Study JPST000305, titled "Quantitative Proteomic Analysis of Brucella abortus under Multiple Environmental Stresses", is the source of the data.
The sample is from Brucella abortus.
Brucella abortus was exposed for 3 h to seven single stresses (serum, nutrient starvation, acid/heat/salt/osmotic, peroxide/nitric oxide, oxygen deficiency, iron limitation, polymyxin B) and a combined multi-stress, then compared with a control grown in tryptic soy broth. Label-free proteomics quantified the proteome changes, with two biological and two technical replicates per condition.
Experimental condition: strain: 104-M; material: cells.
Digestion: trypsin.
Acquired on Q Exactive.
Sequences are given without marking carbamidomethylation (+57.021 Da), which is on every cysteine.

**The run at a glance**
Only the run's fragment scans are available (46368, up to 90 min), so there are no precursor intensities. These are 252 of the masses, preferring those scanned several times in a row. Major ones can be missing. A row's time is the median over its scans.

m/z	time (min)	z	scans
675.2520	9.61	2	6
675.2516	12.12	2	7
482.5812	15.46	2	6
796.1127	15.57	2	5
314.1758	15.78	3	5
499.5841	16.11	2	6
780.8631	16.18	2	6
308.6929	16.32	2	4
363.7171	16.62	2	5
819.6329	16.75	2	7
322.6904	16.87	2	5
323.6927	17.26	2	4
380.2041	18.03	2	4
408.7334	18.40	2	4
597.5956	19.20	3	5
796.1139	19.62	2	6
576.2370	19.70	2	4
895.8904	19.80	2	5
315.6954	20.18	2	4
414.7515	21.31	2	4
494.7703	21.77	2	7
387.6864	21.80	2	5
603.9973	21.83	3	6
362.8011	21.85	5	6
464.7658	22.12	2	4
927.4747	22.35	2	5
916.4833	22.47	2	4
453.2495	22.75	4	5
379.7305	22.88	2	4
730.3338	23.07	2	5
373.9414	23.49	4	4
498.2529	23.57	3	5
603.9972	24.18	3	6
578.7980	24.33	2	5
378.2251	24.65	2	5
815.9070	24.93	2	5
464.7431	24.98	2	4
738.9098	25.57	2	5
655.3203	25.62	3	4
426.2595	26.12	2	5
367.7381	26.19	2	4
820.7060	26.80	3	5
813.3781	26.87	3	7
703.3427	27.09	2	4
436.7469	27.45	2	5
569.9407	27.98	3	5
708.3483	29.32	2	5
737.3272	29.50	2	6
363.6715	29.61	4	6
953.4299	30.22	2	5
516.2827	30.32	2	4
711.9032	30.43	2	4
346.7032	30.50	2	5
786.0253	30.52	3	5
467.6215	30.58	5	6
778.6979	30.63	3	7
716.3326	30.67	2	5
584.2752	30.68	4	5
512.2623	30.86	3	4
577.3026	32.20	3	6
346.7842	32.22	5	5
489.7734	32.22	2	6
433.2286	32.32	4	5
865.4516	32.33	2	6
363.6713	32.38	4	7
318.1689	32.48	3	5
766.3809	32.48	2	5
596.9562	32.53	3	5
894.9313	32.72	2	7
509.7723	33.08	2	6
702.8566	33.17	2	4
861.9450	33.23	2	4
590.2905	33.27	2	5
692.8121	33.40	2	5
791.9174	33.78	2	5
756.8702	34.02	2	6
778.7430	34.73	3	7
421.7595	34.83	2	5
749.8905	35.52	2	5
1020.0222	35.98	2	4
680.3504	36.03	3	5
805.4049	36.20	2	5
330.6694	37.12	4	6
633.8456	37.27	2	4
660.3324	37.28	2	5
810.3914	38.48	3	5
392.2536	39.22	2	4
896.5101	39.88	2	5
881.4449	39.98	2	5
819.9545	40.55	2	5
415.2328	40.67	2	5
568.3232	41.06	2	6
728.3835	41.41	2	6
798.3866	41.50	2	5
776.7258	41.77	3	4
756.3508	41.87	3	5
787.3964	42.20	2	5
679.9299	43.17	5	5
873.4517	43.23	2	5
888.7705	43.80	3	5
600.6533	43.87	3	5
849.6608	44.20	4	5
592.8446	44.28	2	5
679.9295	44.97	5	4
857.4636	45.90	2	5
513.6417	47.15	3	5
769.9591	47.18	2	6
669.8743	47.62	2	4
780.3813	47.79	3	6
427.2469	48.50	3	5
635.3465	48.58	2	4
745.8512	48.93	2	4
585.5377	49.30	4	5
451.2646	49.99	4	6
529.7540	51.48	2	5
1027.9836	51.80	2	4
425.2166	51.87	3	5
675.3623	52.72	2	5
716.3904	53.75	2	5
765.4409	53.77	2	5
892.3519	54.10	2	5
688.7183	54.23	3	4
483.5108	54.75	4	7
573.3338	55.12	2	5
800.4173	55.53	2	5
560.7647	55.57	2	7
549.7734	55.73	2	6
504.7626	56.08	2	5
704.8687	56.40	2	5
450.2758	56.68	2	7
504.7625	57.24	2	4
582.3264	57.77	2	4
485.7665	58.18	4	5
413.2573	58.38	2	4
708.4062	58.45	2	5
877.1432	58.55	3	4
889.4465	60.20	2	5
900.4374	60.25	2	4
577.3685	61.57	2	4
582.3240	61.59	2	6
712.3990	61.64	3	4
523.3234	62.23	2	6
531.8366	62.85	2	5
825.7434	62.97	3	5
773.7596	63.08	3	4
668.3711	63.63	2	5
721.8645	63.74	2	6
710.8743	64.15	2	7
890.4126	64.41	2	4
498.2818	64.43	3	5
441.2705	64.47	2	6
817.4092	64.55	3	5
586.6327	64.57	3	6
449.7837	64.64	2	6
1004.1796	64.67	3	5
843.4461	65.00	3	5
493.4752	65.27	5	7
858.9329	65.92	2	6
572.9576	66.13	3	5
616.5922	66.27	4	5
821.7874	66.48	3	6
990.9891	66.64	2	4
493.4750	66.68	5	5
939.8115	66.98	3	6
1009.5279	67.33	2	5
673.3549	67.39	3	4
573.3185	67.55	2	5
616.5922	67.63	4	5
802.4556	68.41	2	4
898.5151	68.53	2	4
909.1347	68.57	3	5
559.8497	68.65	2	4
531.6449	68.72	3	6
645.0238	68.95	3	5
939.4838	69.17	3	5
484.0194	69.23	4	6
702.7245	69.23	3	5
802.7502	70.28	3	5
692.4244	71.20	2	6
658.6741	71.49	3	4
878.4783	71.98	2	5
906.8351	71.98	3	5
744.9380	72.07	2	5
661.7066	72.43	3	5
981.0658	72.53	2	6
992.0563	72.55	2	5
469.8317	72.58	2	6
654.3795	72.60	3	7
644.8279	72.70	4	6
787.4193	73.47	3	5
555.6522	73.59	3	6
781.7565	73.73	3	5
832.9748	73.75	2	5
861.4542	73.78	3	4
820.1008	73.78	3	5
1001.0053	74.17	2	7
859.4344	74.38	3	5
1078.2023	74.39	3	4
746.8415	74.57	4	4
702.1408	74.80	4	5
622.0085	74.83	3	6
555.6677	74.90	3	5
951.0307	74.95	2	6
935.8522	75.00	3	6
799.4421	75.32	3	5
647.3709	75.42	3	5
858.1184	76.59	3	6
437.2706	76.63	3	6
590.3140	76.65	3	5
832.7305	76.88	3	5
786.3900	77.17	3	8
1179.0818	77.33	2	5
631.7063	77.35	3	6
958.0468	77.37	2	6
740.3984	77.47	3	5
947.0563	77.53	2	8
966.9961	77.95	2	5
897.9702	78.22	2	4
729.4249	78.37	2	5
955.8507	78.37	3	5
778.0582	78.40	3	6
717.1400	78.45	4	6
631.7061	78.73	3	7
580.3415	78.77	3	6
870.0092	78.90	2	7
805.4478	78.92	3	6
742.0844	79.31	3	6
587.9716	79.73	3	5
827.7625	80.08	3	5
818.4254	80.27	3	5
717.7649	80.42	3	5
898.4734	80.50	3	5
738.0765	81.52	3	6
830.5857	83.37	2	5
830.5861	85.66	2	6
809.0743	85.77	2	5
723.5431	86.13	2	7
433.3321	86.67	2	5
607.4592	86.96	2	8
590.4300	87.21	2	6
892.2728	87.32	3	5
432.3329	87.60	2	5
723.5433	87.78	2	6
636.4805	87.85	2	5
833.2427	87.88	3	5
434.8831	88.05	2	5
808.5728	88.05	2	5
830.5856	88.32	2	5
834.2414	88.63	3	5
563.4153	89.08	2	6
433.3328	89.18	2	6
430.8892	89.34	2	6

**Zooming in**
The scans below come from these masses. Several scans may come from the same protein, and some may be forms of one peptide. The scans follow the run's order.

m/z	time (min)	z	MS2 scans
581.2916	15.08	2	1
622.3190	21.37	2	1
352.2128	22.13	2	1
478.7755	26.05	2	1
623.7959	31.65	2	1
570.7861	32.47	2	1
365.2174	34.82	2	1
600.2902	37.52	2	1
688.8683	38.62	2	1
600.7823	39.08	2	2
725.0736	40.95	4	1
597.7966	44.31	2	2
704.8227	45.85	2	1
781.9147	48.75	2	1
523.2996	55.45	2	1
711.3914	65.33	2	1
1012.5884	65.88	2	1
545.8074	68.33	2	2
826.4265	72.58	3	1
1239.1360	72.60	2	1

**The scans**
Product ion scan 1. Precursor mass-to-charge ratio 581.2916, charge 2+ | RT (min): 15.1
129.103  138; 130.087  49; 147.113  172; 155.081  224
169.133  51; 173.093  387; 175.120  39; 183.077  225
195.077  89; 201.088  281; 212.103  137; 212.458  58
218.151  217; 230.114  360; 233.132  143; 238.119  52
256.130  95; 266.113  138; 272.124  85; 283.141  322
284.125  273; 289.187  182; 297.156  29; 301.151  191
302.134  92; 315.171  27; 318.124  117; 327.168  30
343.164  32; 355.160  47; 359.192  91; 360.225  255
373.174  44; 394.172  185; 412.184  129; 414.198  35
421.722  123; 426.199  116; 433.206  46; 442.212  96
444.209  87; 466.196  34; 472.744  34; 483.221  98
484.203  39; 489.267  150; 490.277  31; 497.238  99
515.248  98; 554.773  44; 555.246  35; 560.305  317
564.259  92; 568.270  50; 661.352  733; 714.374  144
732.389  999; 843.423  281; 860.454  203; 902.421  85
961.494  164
Suggested sequence: EATQATAEAAAK (confident, 99%)
Interpreted peaks: y(1)-H2O = 129.10 | y(1)-NH3 = 130.09 | y(1) = 147.11 | a(2) = 173.09 | b(2)-H2O = 183.08 | b(2) = 201.09 | int. TQ-H2O = 212.10 | y(2) = 218.15 | int. TQ = 230.11 | int. AEA = 272.12 | int. ATQ-H2O = 283.14 | b(3)-H2O = 284.13 | y(3) = 289.19 | int. ATQ = 301.15 | b(3) = 302.13 | int. AEAA = 343.16 | y(4) = 360.23 | int. ATAE = 373.17 | b(4)-H2O = 412.18 | y(9)-H2O++ = 421.72 | y(10)-NH3++ = 472.74 | b(5)-H2O = 483.22 | b(5)-NH3 = 484.20 | y(5) = 489.27 | y(6) = 560.31 | y(7) = 661.35 | y(8)-H2O = 714.37 | y(8) = 732.39 | y(9)-NH3 = 843.42 | y(9) = 860.45 | y(10) = 961.49

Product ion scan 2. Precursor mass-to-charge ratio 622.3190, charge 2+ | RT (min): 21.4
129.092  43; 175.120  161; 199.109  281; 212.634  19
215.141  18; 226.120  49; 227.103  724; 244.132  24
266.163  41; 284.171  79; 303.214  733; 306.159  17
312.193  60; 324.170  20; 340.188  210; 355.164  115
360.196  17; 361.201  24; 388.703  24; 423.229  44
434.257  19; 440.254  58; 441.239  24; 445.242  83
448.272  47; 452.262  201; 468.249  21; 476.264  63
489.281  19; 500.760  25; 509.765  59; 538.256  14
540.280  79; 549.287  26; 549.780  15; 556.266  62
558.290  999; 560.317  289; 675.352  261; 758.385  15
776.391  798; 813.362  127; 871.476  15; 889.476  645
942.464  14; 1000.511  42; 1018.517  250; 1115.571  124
Suggested sequence: GAPEITDAADKR (confident, 99%)
Interpreted peaks: y(1) = 175.12 | int. PE-CO = 199.11 | int. IT = 215.14 | b(3) = 226.12 | int. PE = 227.10 | int. DK = 244.13 | y(2) = 303.21 | int. PEI = 340.19 | b(4) = 355.16 | y(7)++ = 388.70 | a(5) = 440.25 | int. PEIT = 441.24 | y(8)++ = 445.24 | b(5) = 468.25 | y(4) = 489.28 | y(9)-H2O++ = 500.76 | y(9)++ = 509.77 | y(10)-H2O++ = 549.29 | y(10)-NH3++ = 549.78 | int. PEITD = 556.27 | y(10)++ = 558.29 | y(5) = 560.32 | y(6) = 675.35 | y(7)-H2O = 758.39 | y(7) = 776.39 | y(8)-H2O = 871.48 | y(8) = 889.48 | y(9)-H2O = 1000.51 | y(9) = 1018.52 | y(10) = 1115.57

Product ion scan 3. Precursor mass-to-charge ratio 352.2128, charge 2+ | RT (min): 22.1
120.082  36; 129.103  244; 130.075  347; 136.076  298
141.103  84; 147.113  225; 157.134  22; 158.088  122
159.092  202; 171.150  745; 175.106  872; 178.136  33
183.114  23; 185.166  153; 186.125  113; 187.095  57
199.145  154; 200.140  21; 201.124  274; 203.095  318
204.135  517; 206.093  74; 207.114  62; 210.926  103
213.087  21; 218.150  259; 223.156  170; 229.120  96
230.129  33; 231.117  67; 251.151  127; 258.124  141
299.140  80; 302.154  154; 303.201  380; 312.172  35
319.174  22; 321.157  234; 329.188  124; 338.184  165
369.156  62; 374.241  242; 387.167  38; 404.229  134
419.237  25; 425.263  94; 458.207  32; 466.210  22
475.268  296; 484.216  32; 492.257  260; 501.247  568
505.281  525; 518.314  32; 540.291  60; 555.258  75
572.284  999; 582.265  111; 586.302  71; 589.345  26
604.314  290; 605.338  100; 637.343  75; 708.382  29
Suggested sequence: VVMAVGK (confident, 99%)
Interpreted peaks: y(1)-H2O = 129.10 | y(1) = 147.11 | a(2) = 171.15 | y(2)-H2O = 186.13 | b(2) = 199.15 | y(2) = 204.14 | int. VMA = 302.15 | y(3) = 303.20 | b(3)-H2O = 312.17 | y(4) = 374.24 | y(5) = 505.28
Likely co-fragmented peptide: HIPAPDLHR [z=3] - b(2) = 251.15 | y(3) = 425.26 | y(4) = 540.29 | y(5) = 637.34 | y(6) = 708.38

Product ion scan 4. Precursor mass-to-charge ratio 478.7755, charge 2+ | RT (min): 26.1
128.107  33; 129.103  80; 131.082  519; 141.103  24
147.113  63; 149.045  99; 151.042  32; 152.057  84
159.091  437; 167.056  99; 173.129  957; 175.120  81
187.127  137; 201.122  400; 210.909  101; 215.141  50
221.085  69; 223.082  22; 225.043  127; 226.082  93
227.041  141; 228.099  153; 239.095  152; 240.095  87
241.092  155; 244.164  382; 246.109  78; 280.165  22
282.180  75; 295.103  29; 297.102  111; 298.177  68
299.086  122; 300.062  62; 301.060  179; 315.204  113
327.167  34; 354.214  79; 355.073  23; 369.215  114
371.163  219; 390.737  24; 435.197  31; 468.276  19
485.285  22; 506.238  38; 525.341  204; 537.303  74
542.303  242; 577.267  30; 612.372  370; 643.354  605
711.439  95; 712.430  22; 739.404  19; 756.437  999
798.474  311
Suggested sequence: SASVSPLAPK (confident, 99%)
Interpreted peaks: y(1)-H2O = 129.10 | a(2) = 131.08 | y(1) = 147.11 | b(3)-H2O = 228.10 | y(2) = 244.16 | b(3) = 246.11 | int. PLA = 282.18 | y(3)-NH3 = 298.18 | y(3) = 315.20 | b(4)-H2O = 327.17 | int. SPLA = 369.22 | y(8)-H2O++ = 390.74 | y(5) = 525.34 | y(6) = 612.37 | y(7) = 711.44 | y(8) = 798.47

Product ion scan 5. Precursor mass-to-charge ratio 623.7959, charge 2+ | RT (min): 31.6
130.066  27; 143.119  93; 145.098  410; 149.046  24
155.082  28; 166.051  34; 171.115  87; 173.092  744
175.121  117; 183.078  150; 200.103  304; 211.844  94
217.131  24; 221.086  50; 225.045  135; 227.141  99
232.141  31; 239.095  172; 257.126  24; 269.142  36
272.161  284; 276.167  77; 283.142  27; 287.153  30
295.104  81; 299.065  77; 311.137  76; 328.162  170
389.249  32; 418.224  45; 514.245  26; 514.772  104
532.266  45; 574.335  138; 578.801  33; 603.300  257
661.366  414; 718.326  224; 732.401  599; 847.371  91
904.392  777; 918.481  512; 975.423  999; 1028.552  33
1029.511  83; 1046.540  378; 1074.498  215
Suggested sequence: TAVAGEDANWGR (confident, 99%)
Interpreted peaks: int. AV-CO = 143.12 | a(2) = 145.10 | b(2)-H2O = 155.08 | int. AV = 171.12 | b(2) = 173.09 | y(1) = 175.12 | y(2) = 232.14 | b(3) = 272.16 | y(3) = 418.22 | y(4) = 532.27 | y(5) = 603.30 | y(6) = 718.33 | y(7) = 847.37 | y(8) = 904.39 | y(9) = 975.42 | y(10) = 1074.50
Likely co-fragmented peptide: AQQWASGQITR [z=2] - b(2) = 200.10 | y(2) = 276.17 | b(3) = 328.16 | y(3) = 389.25 | b(4) = 514.25 | y(5) = 574.34 | y(6) = 661.37 | y(7) = 732.40 | y(8) = 918.48 | y(9) = 1046.54

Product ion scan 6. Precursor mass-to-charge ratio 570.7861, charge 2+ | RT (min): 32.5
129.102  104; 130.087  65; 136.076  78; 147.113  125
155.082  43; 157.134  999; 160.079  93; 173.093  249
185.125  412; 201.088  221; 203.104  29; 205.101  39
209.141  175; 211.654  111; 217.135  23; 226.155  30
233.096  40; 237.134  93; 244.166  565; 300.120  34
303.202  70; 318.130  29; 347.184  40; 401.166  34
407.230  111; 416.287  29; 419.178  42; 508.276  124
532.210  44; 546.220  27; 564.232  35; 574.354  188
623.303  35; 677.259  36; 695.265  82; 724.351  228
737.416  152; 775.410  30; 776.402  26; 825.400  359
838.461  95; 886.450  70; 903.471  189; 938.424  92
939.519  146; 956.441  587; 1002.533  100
Suggested sequence: AIMTTDTYPK (confident, 99%)
Interpreted peaks: y(1)-H2O = 129.10 | y(1)-NH3 = 130.09 | imm. Y = 136.08 | y(1) = 147.11 | a(2) = 157.13 | int. TT = 203.10 | int. MT-CO = 205.10 | y(2)-H2O = 226.16 | int. MT = 233.10 | y(2) = 244.17 | int. TTD-H2O = 300.12 | int. TTD = 318.13 | y(3) = 407.23 | int. TTDT = 419.18 | y(4) = 508.28 | y(5) = 623.30 | y(6) = 724.35 | y(7) = 825.40 | y(8)-H2O = 938.42 | y(8) = 956.44

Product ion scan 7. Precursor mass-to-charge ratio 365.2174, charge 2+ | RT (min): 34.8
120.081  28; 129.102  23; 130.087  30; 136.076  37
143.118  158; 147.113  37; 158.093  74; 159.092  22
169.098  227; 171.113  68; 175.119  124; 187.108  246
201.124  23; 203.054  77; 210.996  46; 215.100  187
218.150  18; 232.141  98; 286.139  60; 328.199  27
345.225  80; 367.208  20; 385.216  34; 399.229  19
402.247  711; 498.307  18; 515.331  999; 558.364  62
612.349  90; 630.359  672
Suggested sequence: VDLGIGR (confident, 99%)
Interpreted peaks: int. LG-CO = 143.12 | y(1)-NH3 = 158.09 | int. LG = 171.11 | y(1) = 175.12 | a(2) = 187.11 | b(2) = 215.10 | y(2) = 232.14 | int. DLG = 286.14 | y(3)-NH3 = 328.20 | y(3) = 345.23 | y(4)-NH3 = 385.22 | y(4) = 402.25 | y(5)-NH3 = 498.31 | y(5) = 515.33 | y(6)-H2O = 612.35 | y(6) = 630.36

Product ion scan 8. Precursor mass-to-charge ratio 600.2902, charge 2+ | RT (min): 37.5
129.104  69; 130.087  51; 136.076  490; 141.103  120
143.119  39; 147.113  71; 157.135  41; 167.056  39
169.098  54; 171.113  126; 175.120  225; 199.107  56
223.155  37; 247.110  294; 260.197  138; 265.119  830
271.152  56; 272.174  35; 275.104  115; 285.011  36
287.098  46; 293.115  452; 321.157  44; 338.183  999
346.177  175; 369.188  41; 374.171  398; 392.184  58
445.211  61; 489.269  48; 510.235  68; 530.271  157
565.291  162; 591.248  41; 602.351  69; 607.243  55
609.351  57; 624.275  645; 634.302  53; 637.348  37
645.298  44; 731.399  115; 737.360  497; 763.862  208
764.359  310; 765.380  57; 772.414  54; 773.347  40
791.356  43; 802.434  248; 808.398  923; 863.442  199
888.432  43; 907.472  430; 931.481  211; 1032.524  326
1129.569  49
Suggested sequence: EYVAINGDYR (confident, 99%)
Interpreted peaks: imm. Y = 136.08 | int. VA-CO = 143.12 | int. VA = 171.11 | y(1) = 175.12 | a(2) = 265.12 | b(2)-H2O = 275.10 | int. NGD = 287.10 | b(2) = 293.12 | y(2)-NH3 = 321.16 | y(2) = 338.18 | y(6)++ = 369.19 | b(3)-H2O = 374.17 | b(3) = 392.18 | b(4)-H2O = 445.21 | y(4) = 510.24 | y(5)-NH3 = 607.24 | y(5) = 624.28 | y(6) = 737.36 | y(7) = 808.40 | y(8) = 907.47
Likely co-fragmented peptide: APTEAELNDLK [z=2] - y(1) = 147.11 | b(2) = 169.10 | y(2) = 260.20 | y(4) = 489.27 | y(5) = 602.35 | y(6) = 731.40 | y(7) = 802.43 | y(8) = 931.48 | y(9) = 1032.52

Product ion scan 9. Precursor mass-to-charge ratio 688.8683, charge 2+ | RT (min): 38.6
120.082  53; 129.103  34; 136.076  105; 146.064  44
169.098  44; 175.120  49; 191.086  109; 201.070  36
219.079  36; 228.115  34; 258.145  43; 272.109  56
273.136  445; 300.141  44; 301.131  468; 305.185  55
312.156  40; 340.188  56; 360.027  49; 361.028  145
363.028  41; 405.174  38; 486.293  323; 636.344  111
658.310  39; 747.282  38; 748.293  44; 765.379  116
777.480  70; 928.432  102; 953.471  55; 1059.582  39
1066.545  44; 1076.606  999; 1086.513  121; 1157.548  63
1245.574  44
Suggested sequence: none found

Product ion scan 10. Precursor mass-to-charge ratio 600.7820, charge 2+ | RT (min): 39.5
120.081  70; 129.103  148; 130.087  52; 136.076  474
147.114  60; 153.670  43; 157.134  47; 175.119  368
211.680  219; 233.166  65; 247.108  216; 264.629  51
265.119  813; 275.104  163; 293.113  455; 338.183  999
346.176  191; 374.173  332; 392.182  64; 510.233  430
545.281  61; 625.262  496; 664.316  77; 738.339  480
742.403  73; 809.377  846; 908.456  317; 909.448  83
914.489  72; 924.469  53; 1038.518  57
Against scan 8, the neutral mass is about 0.98 Da heavier. Recurring here: that scan's b(2), b(3), y(1), y(2) and y(4). Shifted by that mass: scan 8's y(5) to 625.26, y(6) to 738.34, y(7) to 809.38, y(8) to 908.46.
Suggested sequence: EYVAIN[Deamidated]GDYR (confident, 99%)
Interpreted peaks: imm. Y = 136.08 | y(1) = 175.12 | a(2) = 265.12 | b(2)-H2O = 275.10 | b(2) = 293.11 | y(2) = 338.18 | b(3)-H2O = 374.17 | b(3) = 392.18 | y(4) = 510.23 | y(5) = 625.26 | y(6) = 738.34 | y(7) = 809.38 | y(8) = 908.46

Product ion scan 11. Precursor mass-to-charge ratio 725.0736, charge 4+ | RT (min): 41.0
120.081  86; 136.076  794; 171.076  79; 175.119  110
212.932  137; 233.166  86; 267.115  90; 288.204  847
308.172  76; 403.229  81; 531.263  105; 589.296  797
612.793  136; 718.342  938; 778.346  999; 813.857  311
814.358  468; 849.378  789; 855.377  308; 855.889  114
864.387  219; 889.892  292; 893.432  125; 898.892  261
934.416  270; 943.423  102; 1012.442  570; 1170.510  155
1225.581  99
Suggested sequence: VAHQGERDPAYSEDATSAYMEGEDIR (confident, 99%)
Interpreted peaks: imm. Y = 136.08 | y(1) = 175.12 | y(2) = 288.20 | b(3) = 308.17 | y(3) = 403.23 | b(10)++ = 531.26 | y(5) = 589.30 | b(11)++ = 612.79 | y(6) = 718.34 | b(14)++ = 778.35 | b(15)++ = 813.86 | b(15)++ isotope = 814.36 | y(7) = 849.38 | b(16)-H2O++ = 855.38 | b(16)++ = 864.39 | b(8) = 893.43 | b(17)-H2O++ = 898.89 | b(18)-H2O++ = 934.42 | b(18)++ = 943.42 | y(8) = 1012.44 | y(10) = 1170.51

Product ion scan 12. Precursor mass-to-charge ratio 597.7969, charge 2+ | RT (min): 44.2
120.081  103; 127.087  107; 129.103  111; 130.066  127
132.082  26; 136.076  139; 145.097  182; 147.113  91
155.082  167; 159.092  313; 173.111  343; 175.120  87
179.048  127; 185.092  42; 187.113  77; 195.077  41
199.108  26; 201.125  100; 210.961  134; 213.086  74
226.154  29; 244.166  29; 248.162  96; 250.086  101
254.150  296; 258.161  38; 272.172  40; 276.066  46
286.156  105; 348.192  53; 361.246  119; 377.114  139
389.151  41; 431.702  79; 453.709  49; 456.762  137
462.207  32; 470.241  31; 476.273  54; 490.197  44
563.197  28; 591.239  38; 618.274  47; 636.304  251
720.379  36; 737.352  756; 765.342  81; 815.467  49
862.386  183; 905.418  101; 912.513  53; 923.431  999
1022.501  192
Suggested sequence: ATVWTCDLTK (confident, 99%)
Interpreted peaks: y(1)-H2O = 129.10 | a(2) = 145.10 | y(1) = 147.11 | b(2)-H2O = 155.08 | imm. W = 159.09 | int. TV = 201.13 | a(3) = 244.17 | y(2) = 248.16 | b(3)-H2O = 254.15 | int. VW-CO = 258.16 | int. CD = 276.07 | int. VW = 286.16 | y(3) = 361.25 | int. TCD = 377.11 | int. CDL = 389.15 | y(7)-NH3++ = 453.71 | y(4) = 476.27 | int. TCDL = 490.20 | int. WTCD = 563.20 | y(5) = 636.30 | y(6) = 737.35 | y(7)-H2O = 905.42 | y(7) = 923.43 | y(8) = 1022.50

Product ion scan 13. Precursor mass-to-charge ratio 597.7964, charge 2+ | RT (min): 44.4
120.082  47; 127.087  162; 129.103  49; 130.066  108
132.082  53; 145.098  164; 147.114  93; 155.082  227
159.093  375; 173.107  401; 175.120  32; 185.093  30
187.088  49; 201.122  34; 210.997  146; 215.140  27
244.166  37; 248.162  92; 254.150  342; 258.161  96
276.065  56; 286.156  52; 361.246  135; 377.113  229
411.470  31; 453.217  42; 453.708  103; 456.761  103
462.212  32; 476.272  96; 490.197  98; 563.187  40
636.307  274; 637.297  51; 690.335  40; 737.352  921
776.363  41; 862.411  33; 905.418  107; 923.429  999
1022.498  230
The same precursor as scan 12 and at about the same time. The peaks in common include scan 12's y(1), y(2), y(3), y(4), y(5), y(6), y(7) and y(8).
Suggested sequence: ATVWTCDLTK (confident, 99%)
Interpreted peaks: y(1)-H2O = 129.10 | a(2) = 145.10 | y(1) = 147.11 | b(2)-H2O = 155.08 | imm. W = 159.09 | int. TV = 201.12 | int. LT = 215.14 | a(3) = 244.17 | y(2) = 248.16 | b(3)-H2O = 254.15 | int. VW-CO = 258.16 | int. CD = 276.07 | int. VW = 286.16 | y(3) = 361.25 | int. TCD = 377.11 | y(7)-H2O++ = 453.22 | y(7)-NH3++ = 453.71 | y(7)++ = 462.21 | y(4) = 476.27 | int. TCDL = 490.20 | y(5) = 636.31 | y(6) = 737.35 | y(7)-H2O = 905.42 | y(7) = 923.43 | y(8) = 1022.50

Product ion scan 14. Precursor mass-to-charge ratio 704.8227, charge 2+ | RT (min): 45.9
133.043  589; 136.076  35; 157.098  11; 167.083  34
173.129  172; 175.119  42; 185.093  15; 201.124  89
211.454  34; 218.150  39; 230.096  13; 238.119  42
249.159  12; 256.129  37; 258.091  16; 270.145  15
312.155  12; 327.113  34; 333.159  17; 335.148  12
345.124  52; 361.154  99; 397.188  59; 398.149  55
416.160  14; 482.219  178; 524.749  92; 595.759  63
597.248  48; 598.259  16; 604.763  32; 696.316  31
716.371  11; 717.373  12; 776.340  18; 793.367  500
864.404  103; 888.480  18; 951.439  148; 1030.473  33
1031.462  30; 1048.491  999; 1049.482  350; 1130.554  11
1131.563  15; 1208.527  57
Suggested sequence: SLCPSAPVDFCR (confident, 99%)
Interpreted peaks: imm. C(cam) = 133.04 | int. PS-CO = 157.10 | int. PS-H2O = 167.08 | a(2) = 173.13 | y(1) = 175.12 | int. PS = 185.09 | b(2) = 201.12 | int. CP-CO = 230.10 | int. PSA-H2O = 238.12 | int. PSA = 256.13 | int. CP = 258.09 | int. PVD = 312.16 | int. CPS-H2O = 327.11 | a(3) = 333.16 | y(2) = 335.15 | int. CPS = 345.12 | b(3) = 361.15 | y(6)++ = 397.19 | int. CPSA = 416.16 | y(3) = 482.22 | y(9)++ = 524.75 | y(10)-H2O++ = 595.76 | y(4) = 597.25 | y(10)++ = 604.76 | y(5) = 696.32 | y(6)-NH3 = 776.34 | y(6) = 793.37 | y(7) = 864.40 | y(8) = 951.44 | y(9)-H2O = 1030.47 | y(9)-NH3 = 1031.46 | y(9) = 1048.49 | y(10) = 1208.53

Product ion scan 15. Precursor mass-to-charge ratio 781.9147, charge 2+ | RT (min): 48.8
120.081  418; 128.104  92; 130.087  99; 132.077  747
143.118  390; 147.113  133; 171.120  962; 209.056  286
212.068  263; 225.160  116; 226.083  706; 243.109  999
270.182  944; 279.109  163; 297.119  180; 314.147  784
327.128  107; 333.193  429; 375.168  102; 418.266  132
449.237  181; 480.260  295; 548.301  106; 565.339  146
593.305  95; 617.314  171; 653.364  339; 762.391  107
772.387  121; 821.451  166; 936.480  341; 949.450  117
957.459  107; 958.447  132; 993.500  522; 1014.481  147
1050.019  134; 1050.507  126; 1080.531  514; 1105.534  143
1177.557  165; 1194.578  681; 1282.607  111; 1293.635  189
Suggested sequence: AVVVNSGN[Deamidated]ANAFTGLK (probable, 95%)
Interpreted peaks: imm. F = 120.08 | y(1)-NH3 = 130.09 | a(2) = 143.12 | y(1) = 147.11 | b(3) = 270.18 | y(4) = 418.27 | y(5)-NH3 = 548.30 | y(5) = 565.34 | y(8) = 821.45 | y(9) = 936.48 | y(10) = 993.50 | y(11) = 1080.53 | y(12)-NH3 = 1177.56 | y(12) = 1194.58 | y(13) = 1293.64

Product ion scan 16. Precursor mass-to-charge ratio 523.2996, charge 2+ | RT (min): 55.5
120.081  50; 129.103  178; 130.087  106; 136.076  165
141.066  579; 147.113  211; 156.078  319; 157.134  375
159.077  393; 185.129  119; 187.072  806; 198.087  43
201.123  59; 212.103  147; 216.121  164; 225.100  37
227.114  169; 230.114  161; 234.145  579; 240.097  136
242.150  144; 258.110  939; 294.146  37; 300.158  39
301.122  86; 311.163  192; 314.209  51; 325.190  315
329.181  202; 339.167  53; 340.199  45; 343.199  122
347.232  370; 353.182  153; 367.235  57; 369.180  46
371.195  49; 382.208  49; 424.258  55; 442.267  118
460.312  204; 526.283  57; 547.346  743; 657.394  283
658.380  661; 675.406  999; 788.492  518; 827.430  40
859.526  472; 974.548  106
Suggested sequence: ADALQSLLSK (confident, 99%)
Interpreted peaks: y(1)-H2O = 129.10 | y(1)-NH3 = 130.09 | y(1) = 147.11 | int. AL-CO = 157.13 | a(2) = 159.08 | int. AL = 185.13 | b(2) = 187.07 | int. SL = 201.12 | a(3) = 230.11 | y(2) = 234.15 | b(3)-H2O = 240.10 | int. LQ = 242.15 | b(3) = 258.11 | int. DAL = 300.16 | int. SLL = 314.21 | int. LQS = 329.18 | a(4) = 343.20 | y(3) = 347.23 | b(4)-H2O = 353.18 | b(4) = 371.20 | int. LQSL = 442.27 | y(4) = 460.31 | y(5) = 547.35 | y(6)-H2O = 657.39 | y(6)-NH3 = 658.38 | y(6) = 675.41 | y(7) = 788.49 | y(8) = 859.53 | y(9) = 974.55

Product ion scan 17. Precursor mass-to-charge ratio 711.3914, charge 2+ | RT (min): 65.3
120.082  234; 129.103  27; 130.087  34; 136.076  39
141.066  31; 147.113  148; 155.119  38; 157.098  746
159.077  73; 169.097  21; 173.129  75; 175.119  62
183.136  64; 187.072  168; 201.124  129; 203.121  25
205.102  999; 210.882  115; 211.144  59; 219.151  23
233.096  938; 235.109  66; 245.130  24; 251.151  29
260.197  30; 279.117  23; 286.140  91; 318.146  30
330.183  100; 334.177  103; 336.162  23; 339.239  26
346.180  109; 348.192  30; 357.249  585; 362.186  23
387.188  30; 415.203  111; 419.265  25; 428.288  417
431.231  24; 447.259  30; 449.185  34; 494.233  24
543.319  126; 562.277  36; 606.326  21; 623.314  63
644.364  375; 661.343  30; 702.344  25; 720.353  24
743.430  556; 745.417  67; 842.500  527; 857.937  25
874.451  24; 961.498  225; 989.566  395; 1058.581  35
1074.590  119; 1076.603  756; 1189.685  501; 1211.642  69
Suggested sequence: TMLSFVVTDAPIK (confident, 99%)
Interpreted peaks: imm. F = 120.08 | y(1)-H2O = 129.10 | y(1)-NH3 = 130.09 | y(1) = 147.11 | int. DA-CO = 159.08 | int. AP = 169.10 | int. LS-CO = 173.13 | int. DA = 187.07 | int. LS = 201.12 | a(2) = 205.10 | int. PI = 211.14 | b(2) = 233.10 | int. SF = 235.11 | int. ML = 245.13 | y(2) = 260.20 | int. LSF-H2O = 330.18 | int. SFV = 334.18 | y(3)-H2O = 339.24 | b(3) = 346.18 | int. LSF = 348.19 | y(3) = 357.25 | int. VTDA = 387.19 | b(4)-H2O = 415.20 | y(4) = 428.29 | int. LSFV = 447.26 | y(5) = 543.32 | b(5)-H2O = 562.28 | y(6) = 644.36 | b(6)-H2O = 661.34 | y(7) = 743.43 | y(8) = 842.50 | y(9) = 989.57 | y(10)-H2O = 1058.58 | y(10) = 1076.60 | y(11) = 1189.69

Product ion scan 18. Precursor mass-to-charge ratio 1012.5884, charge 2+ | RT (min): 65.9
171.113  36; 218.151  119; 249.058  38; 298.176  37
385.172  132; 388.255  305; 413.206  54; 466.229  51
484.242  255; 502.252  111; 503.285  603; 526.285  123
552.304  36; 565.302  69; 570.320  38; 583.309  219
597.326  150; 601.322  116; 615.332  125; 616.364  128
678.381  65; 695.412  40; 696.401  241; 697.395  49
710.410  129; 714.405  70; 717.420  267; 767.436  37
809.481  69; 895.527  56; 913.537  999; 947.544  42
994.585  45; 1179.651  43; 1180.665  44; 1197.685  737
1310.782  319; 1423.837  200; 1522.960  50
Suggested sequence: VATETVLLGQVPVTIN[Deamidated]GIAK (confident, 99%)
Interpreted peaks: b(2) = 171.11 | y(2) = 218.15 | int. PVT = 298.18 | y(4) = 388.26 | b(5)-H2O = 484.24 | b(5) = 502.25 | y(5) = 503.29 | int. PVTIN[Deamidated] = 526.29 | b(6)-H2O = 583.31 | b(6) = 601.32 | y(6) = 616.36 | b(7)-H2O = 696.40 | b(7) = 714.41 | y(7) = 717.42 | b(8)-H2O = 809.48 | y(9)-H2O = 895.53 | y(9) = 913.54 | y(10)-H2O = 994.59 | y(12)-NH3 = 1180.67 | y(12) = 1197.69 | y(13) = 1310.78 | y(14) = 1423.84

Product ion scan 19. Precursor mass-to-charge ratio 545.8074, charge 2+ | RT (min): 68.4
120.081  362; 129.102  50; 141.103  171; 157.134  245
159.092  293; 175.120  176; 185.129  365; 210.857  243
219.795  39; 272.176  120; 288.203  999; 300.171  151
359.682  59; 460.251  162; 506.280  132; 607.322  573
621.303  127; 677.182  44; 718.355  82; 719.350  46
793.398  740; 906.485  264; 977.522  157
Suggested sequence: LAIWFGDIR (confident, 99%)
Interpreted peaks: imm. F = 120.08 | a(2) = 157.13 | imm. W = 159.09 | y(1) = 175.12 | b(2) = 185.13 | int. IW-CO = 272.18 | y(2) = 288.20 | int. IW = 300.17 | y(4) = 460.25 | y(5) = 607.32 | y(6) = 793.40 | y(7) = 906.49 | y(8) = 977.52

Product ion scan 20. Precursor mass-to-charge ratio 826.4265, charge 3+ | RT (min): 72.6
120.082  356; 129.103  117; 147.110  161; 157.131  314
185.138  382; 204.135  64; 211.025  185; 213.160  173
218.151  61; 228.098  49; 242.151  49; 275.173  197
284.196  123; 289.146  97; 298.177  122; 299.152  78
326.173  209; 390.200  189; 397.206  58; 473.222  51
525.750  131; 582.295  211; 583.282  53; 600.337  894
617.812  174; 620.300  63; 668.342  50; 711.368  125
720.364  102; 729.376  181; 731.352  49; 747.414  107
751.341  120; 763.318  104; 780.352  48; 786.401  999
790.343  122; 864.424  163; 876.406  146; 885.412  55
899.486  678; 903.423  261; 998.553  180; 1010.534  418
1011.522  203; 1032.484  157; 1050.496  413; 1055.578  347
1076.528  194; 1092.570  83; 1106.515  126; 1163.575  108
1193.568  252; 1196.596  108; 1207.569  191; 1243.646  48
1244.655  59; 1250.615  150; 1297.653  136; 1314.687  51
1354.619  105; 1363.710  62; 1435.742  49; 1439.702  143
Suggested sequence: AIGCATTDIFLASTGVIGEPLDAGK (confident, 99%)
Interpreted peaks: imm. F = 120.08 | y(1)-H2O = 129.10 | y(1) = 147.11 | a(2) = 157.13 | y(2) = 204.14 | int. VI = 213.16 | b(3) = 242.15 | y(3) = 275.17 | int. PLD = 326.17 | y(4) = 390.20 | int. IGEP = 397.21 | b(5) = 473.22 | y(6) = 600.34 | y(7)-H2O = 711.37 | y(7) = 729.38 | y(8) = 786.40 | b(8) = 790.34 | b(9)-H2O = 885.41 | y(9) = 899.49 | b(9) = 903.42 | y(10) = 998.55 | b(10)-H2O = 1032.48 | b(10) = 1050.50 | y(11) = 1055.58 | b(11) = 1163.58 | y(13) = 1243.65 | y(13) isotope = 1244.66 | y(14)-NH3 = 1297.65 | y(14) = 1314.69

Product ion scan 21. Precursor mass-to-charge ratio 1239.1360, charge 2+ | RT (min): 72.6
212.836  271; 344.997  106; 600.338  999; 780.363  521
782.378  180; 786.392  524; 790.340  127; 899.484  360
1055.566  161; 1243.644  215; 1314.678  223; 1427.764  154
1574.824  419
Same neutral mass as scan 20, in a different charge state and at about the same time. Recurring here: scan 20's b(8), y(6), y(8), y(9), y(11), y(13) and y(14).
Suggested sequence: AIGCATTDIFLASTGVIGEPLDAGK (probable, 90%)
Interpreted peaks: y(6) = 600.34 | y(8) = 786.39 | b(8) = 790.34 | y(9) = 899.48 | y(11) = 1055.57 | y(13) = 1243.64 | y(14) = 1314.68 | y(15) = 1427.76 | y(16) = 1574.82

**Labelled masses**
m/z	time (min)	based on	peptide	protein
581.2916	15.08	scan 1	EATQATAEAAAK	argJ
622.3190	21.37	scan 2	GAPEITDAADKR	argJ
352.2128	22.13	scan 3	VVMAVGK	argJ
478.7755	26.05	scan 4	SASVSPLAPK	argJ
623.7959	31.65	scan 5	TAVAGEDANWGR	argJ
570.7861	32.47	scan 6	AIMTTDTYPK	argJ
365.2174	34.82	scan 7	VDLGIGR	argJ
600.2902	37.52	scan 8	EYVAINGDYR	argJ
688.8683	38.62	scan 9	unknown	-
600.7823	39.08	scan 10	EYVAIN[Deamidated]GDYR	argJ
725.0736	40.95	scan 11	VAHQGERDPAYSEDATSAYMEGEDIR	argJ
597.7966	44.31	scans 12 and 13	ATVWTCDLTK	argJ
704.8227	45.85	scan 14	SLCPSAPVDFCR	argJ
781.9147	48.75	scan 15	AVVVNSGN[Deamidated]ANAFTGLK	argJ
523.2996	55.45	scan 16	ADALQSLLSK	argJ
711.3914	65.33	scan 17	TMLSFVVTDAPIK	argJ
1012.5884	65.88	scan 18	VATETVLLGQVPVTIN[Deamidated]GIAK	argJ
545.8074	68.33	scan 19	LAIWFGDIR	argJ
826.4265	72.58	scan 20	AIGCATTDIFLASTGVIGEPLDAGK	argJ
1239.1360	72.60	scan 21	AIGCATTDIFLASTGVIGEPLDAGK	argJ

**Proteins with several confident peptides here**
- Scans 1, 2, 3, 4, 5, 6, 7, 8, 10, 11, 12, 13, 14, 15, 16, 17, 18, 19, 20 and 21: 17 peptides of Arginine biosynthesis bifunctional protein ArgJ (argJ, Q57AV8). These scans cover residues 2-11, 57-68, 78-93, 96-132, 155-184, 195-217, 250-261, 319-337, 347-381, 384-390 and 393-412 of its 413 residues.